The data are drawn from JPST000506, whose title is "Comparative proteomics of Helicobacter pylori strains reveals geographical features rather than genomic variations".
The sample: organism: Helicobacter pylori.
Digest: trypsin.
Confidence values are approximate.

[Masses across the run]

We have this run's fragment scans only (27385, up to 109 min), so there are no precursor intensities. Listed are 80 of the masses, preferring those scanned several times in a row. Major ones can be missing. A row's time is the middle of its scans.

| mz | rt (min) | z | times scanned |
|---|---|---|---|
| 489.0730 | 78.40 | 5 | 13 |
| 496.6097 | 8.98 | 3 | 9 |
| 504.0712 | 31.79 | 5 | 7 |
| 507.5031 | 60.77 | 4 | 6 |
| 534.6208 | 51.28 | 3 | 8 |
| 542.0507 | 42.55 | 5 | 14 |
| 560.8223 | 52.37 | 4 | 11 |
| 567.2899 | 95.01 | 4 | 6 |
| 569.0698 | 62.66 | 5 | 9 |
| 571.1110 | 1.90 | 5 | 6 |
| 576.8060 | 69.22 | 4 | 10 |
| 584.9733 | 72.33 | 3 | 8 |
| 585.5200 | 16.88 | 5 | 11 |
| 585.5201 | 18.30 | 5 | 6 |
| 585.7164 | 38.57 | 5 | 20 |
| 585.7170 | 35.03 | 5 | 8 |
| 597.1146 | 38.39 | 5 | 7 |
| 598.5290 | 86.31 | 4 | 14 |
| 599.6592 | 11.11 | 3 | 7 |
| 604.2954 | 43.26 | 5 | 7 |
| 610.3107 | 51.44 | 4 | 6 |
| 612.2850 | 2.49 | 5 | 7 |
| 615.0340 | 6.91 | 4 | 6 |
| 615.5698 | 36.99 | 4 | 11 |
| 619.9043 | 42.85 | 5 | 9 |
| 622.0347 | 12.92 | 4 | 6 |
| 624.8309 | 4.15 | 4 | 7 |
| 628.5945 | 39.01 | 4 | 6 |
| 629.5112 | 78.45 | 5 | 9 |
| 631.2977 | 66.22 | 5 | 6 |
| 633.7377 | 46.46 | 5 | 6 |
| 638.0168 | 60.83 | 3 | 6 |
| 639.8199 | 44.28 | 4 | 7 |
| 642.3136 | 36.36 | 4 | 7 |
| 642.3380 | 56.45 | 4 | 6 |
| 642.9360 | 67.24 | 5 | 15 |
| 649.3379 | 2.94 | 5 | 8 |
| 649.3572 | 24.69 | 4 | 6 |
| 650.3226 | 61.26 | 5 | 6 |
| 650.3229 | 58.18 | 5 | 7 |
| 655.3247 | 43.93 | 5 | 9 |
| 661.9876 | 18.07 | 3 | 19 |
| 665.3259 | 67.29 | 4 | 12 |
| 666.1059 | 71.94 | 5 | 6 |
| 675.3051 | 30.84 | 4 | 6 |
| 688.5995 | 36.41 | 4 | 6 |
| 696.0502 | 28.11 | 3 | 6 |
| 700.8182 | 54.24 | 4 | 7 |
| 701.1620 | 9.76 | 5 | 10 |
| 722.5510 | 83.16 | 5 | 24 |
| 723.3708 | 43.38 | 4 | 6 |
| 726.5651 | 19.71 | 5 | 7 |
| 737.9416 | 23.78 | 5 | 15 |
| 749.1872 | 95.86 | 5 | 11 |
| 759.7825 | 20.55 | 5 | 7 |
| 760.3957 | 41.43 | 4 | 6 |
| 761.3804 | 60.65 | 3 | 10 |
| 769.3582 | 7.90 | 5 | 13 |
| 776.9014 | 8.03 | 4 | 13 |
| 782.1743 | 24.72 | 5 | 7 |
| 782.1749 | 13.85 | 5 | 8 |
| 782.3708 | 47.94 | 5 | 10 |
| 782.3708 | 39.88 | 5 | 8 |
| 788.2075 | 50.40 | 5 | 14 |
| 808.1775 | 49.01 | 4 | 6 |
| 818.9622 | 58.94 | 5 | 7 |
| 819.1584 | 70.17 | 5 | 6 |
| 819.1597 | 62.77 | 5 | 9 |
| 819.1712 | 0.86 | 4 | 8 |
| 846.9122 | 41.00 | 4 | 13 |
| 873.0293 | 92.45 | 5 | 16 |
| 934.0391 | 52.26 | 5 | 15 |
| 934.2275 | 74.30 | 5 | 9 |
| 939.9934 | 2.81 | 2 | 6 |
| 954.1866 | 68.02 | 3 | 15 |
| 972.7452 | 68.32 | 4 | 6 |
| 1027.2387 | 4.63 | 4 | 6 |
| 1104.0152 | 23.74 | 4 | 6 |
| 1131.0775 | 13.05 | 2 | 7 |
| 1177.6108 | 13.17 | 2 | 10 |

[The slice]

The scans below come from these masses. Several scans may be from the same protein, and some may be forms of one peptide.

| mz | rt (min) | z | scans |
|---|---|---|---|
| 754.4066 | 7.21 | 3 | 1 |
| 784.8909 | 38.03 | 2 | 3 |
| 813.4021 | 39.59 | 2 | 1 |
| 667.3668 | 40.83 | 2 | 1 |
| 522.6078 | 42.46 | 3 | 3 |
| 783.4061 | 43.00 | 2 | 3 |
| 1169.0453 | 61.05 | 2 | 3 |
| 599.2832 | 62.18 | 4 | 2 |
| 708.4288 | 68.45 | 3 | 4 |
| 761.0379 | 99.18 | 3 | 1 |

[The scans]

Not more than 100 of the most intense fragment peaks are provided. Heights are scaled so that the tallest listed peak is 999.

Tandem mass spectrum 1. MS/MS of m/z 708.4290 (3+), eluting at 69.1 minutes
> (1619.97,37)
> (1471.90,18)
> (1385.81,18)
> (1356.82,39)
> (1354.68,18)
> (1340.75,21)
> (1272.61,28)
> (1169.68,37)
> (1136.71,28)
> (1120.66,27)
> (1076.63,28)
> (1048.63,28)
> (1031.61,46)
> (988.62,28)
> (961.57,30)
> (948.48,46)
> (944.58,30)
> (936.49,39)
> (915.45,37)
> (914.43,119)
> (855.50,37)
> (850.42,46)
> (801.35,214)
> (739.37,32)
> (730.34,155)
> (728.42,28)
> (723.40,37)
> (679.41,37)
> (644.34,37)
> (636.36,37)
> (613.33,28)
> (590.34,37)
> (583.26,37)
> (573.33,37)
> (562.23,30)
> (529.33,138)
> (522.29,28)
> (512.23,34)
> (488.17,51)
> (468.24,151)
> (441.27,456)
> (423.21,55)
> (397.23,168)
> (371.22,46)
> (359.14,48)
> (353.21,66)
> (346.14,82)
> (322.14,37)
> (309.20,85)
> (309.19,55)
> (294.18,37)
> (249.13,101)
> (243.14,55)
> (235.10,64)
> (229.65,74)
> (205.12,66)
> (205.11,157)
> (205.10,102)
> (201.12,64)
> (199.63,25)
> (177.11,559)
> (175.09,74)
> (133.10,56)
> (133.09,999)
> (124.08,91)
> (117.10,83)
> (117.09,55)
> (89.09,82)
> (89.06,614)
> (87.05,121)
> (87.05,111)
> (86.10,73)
Peptide: none found

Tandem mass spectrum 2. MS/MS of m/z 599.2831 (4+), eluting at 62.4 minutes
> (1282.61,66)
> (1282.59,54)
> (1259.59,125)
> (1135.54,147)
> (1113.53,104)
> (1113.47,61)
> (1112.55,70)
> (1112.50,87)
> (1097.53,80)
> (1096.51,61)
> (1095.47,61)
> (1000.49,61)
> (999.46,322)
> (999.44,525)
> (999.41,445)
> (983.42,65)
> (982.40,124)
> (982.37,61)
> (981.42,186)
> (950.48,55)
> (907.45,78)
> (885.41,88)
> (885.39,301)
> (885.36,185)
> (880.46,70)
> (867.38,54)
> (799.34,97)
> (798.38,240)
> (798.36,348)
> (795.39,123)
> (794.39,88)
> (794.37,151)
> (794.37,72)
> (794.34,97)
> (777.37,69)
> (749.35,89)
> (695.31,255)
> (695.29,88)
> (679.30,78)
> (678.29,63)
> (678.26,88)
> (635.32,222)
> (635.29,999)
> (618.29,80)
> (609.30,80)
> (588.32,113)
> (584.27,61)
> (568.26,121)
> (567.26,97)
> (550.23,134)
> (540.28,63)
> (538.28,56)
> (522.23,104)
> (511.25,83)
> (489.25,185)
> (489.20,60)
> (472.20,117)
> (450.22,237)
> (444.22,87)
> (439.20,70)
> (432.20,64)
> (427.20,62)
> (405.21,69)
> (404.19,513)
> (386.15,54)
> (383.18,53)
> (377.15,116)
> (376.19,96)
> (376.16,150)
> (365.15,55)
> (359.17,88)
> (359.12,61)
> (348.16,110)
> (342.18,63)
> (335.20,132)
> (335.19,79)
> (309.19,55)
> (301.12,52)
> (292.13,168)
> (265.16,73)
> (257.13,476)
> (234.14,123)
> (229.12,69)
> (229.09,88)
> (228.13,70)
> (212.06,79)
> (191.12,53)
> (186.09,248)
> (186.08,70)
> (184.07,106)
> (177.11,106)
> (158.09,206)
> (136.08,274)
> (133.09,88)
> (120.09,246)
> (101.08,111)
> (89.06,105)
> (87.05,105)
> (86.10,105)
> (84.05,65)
Peptide: (+57.02)-GAAFYQVINNFINSYGQDTSK (75%)
Annotated peaks: 635.29 (y6+), 999.44 (y9+), 404.19 (b4+), 257.13 (b3+), 798.36 (y7+), 885.39 (y8+), 136.08 (Y immonium), 695.31 (b6+), 186.09 (b2+), 450.22 (y4+), 158.09 (a2+), 981.42 (y9-H2O+), 489.25 (int(INNF)), 292.13 (int(YQ)), 376.16 (int(NNF)), 1135.54 (b10+), 1259.59 (y11+), 982.40 (y9-NH3+), 234.14 (y2+), 87.05 (a1+), 567.26 (b5+), 794.39 (b7+), 1112.50 (y10+), 335.19 (y3+), 907.45 (b8+), 228.13 (int(QV)), 1282.61 (b11+), 432.20 (y4-H2O+), 678.29 (b6-NH3+), 1095.47 (y10-NH3+), 1096.51 (y19-NH3++), 867.38 (y8-H2O+)

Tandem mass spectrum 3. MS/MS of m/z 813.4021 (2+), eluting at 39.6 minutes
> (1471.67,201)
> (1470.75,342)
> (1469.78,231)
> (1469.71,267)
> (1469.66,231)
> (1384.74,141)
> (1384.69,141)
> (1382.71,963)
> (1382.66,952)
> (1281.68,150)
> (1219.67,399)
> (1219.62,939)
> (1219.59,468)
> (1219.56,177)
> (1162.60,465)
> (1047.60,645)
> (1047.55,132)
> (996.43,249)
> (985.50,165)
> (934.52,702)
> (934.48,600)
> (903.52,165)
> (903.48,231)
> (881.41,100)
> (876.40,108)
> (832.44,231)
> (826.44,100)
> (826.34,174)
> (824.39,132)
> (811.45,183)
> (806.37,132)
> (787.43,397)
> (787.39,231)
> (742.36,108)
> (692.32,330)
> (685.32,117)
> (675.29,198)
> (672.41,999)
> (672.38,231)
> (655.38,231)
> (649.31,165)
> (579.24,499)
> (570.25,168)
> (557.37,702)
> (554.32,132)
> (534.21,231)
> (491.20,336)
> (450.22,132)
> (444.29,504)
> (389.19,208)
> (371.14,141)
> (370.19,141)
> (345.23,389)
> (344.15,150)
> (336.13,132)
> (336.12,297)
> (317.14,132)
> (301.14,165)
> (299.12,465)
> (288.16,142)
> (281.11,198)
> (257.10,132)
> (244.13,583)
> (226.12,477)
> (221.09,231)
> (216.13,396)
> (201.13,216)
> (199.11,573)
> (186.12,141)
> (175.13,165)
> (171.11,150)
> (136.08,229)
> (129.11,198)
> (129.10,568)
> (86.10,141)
Peptide: (+57.02)-VSYGDLFDDIVLGR (90%)
Annotated peaks: 672.41 (y6+), 1382.71 (y12+), 1219.62 (y11+), 557.37 (y5+), 1047.60 (y9+), 244.13 (b2+), 444.29 (y4+), 579.24 (b5+), 226.12 (b2-H2O+), 1162.60 (y10+), 787.43 (y7+), 216.13 (a2+), 345.23 (y3+), 692.32 (b6+), 336.12 (int(YGD)), 1469.71 (y13+), 221.09 (int(YG)), 655.38 (y6-NH3+), 136.08 (Y immonium), 389.19 (b3-H2O+), 129.11 (R immonium), 171.11 (int(LG))

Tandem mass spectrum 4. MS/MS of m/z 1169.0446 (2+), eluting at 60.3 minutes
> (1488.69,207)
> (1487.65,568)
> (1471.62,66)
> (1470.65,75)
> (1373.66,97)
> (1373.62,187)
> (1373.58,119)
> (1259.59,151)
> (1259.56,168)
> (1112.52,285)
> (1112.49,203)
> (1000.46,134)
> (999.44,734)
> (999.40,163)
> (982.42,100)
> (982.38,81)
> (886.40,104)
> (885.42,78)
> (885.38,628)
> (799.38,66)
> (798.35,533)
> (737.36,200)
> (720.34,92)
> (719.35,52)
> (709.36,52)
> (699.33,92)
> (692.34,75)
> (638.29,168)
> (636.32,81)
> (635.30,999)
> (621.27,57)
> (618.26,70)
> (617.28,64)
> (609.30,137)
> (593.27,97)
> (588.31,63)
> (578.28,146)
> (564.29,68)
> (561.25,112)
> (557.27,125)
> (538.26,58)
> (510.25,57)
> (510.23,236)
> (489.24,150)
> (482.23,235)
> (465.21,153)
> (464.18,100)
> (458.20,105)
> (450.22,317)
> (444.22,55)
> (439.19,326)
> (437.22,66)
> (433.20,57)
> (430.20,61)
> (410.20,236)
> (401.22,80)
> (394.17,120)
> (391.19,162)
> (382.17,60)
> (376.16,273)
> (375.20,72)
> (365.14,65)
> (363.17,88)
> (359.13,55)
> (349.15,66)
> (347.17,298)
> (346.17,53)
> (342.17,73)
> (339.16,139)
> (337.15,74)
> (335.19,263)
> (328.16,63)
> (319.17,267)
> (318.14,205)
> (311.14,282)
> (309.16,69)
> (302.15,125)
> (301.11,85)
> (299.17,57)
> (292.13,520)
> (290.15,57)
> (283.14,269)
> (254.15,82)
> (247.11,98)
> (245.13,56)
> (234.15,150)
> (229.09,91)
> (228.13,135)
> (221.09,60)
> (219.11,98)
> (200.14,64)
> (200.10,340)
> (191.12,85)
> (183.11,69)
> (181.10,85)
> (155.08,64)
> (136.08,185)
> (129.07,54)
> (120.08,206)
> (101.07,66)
Peptide: GAAFYQVINNFINSYGQDTSK (99%)
Annotated peaks: 635.30 (y6+), 999.44 (y9+), 885.38 (y8+), 1487.65 (y13+), 798.35 (y7+), 292.13 (int(YQ)), 200.10 (b3+), 439.19 (int(FYQ)), 450.22 (y4+), 347.17 (b4+), 1112.52 (y10+), 311.14 (int(FY)), 376.16 (int(NNF)), 283.14 (int(FY-CO)), 319.17 (a4+), 335.19 (y3+), 510.23 (b5+), 482.23 (a5+), 120.08 (F immonium), 737.36 (b7+), 1373.62 (y12+), 136.08 (Y immonium), 638.29 (b6+), 391.19 (int(YQV)), 1259.59 (y11+), 234.15 (y2+), 489.24 (int(INNF)), 578.28 (y5+), 228.13 (int(QV)), 561.25 (y5-NH3+), 982.42 (y9-NH3+), 219.11 (int(AF)), 720.34 (b7-NH3+), 229.09 (int(NN)), 301.11 (int(GQD)), 191.12 (int(AF-CO)), 1470.65 (y13-NH3+), 342.17 (int(INN)), 375.20 (int(NFI)), 618.26 (y6-NH3+), 349.15 (int(YGQ)), 365.14 (int(NSY)), 200.14 (int(QV-CO)), 617.28 (y6-H2O+), 221.09 (int(YG)), 382.17 (int(AFY)), 538.26 (int(FYQV)), 433.20 (y4-NH3+), 621.27 (b6-NH3+), 129.07 (b2+), 709.36 (a7+), 719.35 (b7-H2O+)

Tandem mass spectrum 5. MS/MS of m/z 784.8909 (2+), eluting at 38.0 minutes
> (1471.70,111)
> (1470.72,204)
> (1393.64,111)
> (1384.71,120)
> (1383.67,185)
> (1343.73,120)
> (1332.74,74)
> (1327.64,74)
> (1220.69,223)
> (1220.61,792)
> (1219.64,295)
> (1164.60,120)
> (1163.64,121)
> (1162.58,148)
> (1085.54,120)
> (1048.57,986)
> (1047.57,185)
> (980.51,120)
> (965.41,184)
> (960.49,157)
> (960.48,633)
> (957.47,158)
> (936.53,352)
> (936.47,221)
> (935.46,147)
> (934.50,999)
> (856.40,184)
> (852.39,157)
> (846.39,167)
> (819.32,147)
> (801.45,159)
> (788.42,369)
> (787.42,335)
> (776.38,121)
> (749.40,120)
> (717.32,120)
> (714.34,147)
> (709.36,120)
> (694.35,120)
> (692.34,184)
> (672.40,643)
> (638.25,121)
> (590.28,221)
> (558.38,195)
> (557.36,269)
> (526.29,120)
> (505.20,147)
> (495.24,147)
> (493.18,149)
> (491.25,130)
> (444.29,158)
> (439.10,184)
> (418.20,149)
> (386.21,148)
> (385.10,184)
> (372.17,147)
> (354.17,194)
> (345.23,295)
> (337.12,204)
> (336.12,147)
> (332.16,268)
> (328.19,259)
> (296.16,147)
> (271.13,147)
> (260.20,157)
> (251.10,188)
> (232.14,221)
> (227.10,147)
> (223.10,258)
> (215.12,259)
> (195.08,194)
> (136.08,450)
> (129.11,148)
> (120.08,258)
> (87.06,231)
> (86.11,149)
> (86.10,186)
Relative to scan 3, the neutral mass is about 57.02 Da lighter. The peaks in common include that scan's y3+, y4+, y5+, y6+, y7+, y9+ and y11+.
Peptide: VSYGDLFDDIVLGR (99%)
Annotated peaks: 934.50 (y8+), 672.40 (y6+), 136.08 (Y immonium), 787.42 (y7+), 345.23 (y3+), 1219.64 (y11+), 557.36 (y5+), 332.16 (b3-H2O+), 328.19 (y3-NH3+), 120.08 (F immonium), 232.14 (y2+), 86.10 (L/I immonium), 1047.57 (y9+), 444.29 (y4+), 776.38 (p-NH3++)

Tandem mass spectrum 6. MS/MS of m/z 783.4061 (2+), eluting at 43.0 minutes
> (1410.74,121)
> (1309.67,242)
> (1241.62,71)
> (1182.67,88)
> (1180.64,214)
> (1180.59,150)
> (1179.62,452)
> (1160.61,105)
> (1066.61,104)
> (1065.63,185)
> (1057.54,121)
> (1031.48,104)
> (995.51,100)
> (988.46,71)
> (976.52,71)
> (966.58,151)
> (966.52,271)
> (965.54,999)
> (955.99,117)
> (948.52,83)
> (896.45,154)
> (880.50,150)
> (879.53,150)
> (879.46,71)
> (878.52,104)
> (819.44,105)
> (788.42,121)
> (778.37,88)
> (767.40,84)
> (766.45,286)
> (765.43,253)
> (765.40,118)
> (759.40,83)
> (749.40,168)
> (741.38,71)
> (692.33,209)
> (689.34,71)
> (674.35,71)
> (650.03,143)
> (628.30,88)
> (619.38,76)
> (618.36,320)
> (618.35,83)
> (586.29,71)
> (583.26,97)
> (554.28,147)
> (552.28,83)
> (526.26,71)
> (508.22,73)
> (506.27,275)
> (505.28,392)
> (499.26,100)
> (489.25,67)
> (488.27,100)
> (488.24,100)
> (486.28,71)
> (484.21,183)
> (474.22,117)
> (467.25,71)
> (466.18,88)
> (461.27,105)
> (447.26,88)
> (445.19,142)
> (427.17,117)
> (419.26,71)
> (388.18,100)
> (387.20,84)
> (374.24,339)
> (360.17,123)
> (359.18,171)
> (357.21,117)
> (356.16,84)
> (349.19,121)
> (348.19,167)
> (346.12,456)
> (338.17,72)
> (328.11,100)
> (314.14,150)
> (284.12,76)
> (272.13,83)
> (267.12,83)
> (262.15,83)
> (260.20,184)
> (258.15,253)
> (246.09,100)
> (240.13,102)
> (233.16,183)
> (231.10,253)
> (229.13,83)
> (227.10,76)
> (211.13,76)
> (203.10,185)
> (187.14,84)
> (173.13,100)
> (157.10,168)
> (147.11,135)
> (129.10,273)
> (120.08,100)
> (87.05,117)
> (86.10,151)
Peptide: GVTEDVSLFIMNLK (99%)
Annotated peaks: 965.54 (y8+), 346.12 (int(TED)), 1179.62 (y10+), 505.28 (y4+), 374.24 (y3+), 618.36 (y5+), 129.10 (a2+), 258.15 (b3+), 765.43 (y6+), 260.20 (y2+), 484.21 (b5-H2O+), 157.10 (b2+), 147.11 (y1+), 357.21 (y3-NH3+), 461.27 (int(SLFI)), 878.52 (y7+), 240.13 (b3-H2O+), 120.08 (F immonium), 328.11 (int(TED-H2O)), 447.26 (int(VSLF)), 948.52 (y8-NH3+)

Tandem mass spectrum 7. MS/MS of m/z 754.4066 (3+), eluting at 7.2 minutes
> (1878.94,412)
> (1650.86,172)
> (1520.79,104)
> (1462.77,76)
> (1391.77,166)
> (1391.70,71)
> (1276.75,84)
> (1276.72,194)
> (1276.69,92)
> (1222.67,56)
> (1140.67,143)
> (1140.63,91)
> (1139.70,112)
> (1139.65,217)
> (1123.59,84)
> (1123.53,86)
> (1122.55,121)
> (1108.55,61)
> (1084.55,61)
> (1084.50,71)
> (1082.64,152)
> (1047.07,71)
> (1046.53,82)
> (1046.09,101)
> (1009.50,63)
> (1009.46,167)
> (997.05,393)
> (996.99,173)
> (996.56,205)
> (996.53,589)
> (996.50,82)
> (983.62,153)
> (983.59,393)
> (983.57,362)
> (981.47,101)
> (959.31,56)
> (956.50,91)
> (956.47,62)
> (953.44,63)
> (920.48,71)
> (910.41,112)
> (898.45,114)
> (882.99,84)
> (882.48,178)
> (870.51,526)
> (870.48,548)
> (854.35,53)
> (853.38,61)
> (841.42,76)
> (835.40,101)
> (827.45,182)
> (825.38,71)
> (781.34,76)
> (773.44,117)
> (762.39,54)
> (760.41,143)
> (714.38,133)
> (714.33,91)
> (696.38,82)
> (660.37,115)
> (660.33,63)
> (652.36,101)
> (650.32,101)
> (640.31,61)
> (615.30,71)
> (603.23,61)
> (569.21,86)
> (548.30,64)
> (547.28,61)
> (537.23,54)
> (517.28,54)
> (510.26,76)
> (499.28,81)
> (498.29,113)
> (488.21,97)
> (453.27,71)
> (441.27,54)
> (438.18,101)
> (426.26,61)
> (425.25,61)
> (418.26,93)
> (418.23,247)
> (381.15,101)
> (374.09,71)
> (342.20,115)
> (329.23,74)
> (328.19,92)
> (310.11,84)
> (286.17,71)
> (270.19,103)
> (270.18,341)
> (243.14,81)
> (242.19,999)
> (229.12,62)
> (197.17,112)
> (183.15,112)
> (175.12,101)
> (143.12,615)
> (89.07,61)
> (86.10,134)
Peptide: (+57.02)-IVIDLMGADHGVLPIIEGVSR (80%)
Annotated peaks: 242.19 (a2+), 143.12 (a1+), 996.53 (y19++), 870.48 (b8+), 870.51 (y8+), 1878.94 (y18+), 983.59 (y9+), 270.18 (b2+), 1276.72 (y12+), 882.48 (y17++), 1650.86 (y16+), 1391.77 (y13+), 1082.64 (y10+), 760.41 (y15++), 86.10 (L/I immonium), 1122.55 (b10+), 773.44 (y7+), 342.20 (int(IDL)), 660.37 (y6+), 498.29 (b4+), 1139.70 (y11+), 175.12 (y1+), 381.15 (int(GADH)), 1046.09 (y20++), 696.38 (b13++), 453.27 (int(PIIE)), 229.12 (int(ID)), 547.28 (y5+), 441.27 (int(VIDL))

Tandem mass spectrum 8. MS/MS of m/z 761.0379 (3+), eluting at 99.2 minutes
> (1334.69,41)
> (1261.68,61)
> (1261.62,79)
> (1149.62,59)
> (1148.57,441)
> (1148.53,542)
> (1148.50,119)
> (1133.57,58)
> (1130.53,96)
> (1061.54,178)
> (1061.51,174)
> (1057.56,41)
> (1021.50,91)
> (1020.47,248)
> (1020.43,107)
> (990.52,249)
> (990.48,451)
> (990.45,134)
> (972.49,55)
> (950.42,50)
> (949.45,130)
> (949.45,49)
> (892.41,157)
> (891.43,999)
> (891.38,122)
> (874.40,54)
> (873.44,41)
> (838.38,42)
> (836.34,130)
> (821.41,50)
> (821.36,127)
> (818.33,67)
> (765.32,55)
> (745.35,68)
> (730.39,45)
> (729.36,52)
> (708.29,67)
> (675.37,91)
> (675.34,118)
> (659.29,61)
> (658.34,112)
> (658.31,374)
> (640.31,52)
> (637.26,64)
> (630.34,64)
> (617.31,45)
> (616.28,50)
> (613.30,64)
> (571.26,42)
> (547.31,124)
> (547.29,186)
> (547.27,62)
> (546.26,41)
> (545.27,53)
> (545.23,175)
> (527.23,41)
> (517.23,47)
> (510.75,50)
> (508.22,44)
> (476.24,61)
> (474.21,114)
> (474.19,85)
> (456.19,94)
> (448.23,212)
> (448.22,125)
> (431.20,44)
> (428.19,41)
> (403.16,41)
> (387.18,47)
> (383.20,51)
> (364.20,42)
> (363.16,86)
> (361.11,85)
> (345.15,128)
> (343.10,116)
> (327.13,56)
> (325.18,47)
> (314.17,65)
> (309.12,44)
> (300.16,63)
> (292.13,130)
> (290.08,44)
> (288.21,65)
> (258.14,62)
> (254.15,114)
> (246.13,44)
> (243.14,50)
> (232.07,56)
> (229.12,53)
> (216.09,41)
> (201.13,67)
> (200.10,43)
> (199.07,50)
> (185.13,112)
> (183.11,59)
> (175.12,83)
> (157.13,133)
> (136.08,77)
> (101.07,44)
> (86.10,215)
Peptide: AIEC(+57.02)AIYQAISAVESQVC(+57.02)LR (99%)
Annotated peaks: 891.43 (y7+), 1148.57 (y10+), 658.31 (b6+), 990.52 (y8+), 1020.47 (b9+), 448.23 (y3+), 547.29 (y4+), 1061.54 (y9+), 545.23 (b5+), 157.13 (a2+), 343.10 (int(EC(+57.02)A-H2O)), 185.13 (b2+), 658.34 (y5-NH3+), 456.19 (b4-H2O+), 675.37 (y5+), 361.11 (int(EC(+57.02)A)), 175.12 (y1+), 314.17 (b3+), 288.21 (y2+), 300.16 (int(AVE)), 1133.57 (b10+), 972.49 (y8-H2O+), 874.40 (y7-NH3+), 640.31 (b6-H2O+), 949.45 (b8+), 431.20 (y3-NH3+), 508.22 (int(C(+57.02)AIY)), 527.23 (b5-H2O+), 873.44 (y7-H2O+)

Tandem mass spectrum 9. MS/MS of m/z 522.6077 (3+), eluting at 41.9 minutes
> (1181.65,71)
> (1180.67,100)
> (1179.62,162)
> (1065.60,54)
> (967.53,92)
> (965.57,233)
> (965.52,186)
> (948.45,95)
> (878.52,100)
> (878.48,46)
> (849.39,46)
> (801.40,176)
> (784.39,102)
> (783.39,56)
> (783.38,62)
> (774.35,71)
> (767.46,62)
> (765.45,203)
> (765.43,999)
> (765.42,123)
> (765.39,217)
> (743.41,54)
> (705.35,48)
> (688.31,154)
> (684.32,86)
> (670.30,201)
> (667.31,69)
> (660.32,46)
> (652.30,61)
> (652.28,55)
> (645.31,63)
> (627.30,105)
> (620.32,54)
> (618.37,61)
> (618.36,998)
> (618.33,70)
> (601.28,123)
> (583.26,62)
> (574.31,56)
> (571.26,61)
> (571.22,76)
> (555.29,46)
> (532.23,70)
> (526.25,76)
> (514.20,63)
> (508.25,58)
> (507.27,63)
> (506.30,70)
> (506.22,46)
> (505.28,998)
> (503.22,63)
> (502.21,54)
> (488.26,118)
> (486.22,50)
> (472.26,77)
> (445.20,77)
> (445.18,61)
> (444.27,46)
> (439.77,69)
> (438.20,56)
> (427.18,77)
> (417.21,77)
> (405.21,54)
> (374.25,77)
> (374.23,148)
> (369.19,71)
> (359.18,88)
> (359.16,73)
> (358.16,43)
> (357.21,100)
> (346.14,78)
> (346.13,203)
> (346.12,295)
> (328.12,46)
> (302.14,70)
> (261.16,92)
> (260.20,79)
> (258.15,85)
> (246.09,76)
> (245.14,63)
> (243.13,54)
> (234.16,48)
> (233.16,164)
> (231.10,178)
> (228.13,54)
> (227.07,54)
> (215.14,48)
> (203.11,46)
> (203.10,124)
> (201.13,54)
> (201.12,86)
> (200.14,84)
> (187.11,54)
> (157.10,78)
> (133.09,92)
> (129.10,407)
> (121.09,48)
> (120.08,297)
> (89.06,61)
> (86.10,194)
Same neutral mass as scan 6, at another charge. Shared peaks include that scan's b3+, y2+, y3+, y4+, y5+, y6+ and y7+.
Peptide: GVTEDVSLFIMNLK (99%)
Annotated peaks: 765.43 (y6+), 505.28 (y4+), 129.10 (a2+), 670.30 (b7-H2O+), 801.40 (b8+), 688.31 (b7+), 374.23 (y3+), 601.28 (b6+), 488.26 (y4-NH3+), 878.52 (y7+), 357.21 (y3-NH3+), 948.45 (b9+), 258.15 (b3+), 260.20 (y2+), 472.26 (int(IMNL)), 439.77 (y7++), 583.26 (b6-H2O+), 618.37 (y5+), 783.39 (b8-H2O+), 502.21 (b5+), 660.32 (a7+)

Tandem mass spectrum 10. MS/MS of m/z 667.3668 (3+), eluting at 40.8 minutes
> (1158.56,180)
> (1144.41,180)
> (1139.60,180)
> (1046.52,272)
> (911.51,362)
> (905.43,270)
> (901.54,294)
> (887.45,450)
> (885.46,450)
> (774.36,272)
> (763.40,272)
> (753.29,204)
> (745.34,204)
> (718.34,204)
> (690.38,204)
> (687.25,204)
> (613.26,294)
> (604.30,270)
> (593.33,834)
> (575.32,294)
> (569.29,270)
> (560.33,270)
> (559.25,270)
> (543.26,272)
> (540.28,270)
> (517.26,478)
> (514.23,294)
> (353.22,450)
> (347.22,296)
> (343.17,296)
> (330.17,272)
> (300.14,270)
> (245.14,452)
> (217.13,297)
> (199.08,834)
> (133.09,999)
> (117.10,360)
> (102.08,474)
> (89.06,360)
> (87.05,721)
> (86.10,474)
Peptide: unknown

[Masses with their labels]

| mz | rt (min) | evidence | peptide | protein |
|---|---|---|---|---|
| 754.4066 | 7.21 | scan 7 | (+57.02)-IVIDLMGADHGVLPIIEGVSR (uncertain) | a variant or close relative of plsX, if the peptide is right |
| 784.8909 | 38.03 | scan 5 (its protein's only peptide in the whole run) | VSYGDLFDDIVLGR | Lipoprotein (A0AAE7TS54) (rests on one peptide) |
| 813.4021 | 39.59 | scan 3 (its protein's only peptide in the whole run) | (+57.02)-VSYGDLFDDIVLGR | Lipoprotein (A0AAE7TS54) (rests on one peptide) |
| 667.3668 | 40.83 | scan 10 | unknown | - |
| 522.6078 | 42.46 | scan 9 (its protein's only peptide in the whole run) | GVTEDVSLFIMNLK | rpoA (rests on one peptide) |
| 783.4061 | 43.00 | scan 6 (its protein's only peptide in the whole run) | GVTEDVSLFIMNLK | rpoA (rests on one peptide) |
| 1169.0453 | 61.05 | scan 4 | GAAFYQVINNFINSYGQDTSK | Heme transporter BhuA (A0AAD1DAA1) |
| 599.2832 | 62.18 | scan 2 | (+57.02)-GAAFYQVINNFINSYGQDTSK (uncertain) | Heme transporter BhuA (A0AAD1DAA1), if the peptide is right |
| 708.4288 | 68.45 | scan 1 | unknown | - |
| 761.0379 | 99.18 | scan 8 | AIEC(+57.02)AIYQAISAVESQVC(+57.02)LR | plsX |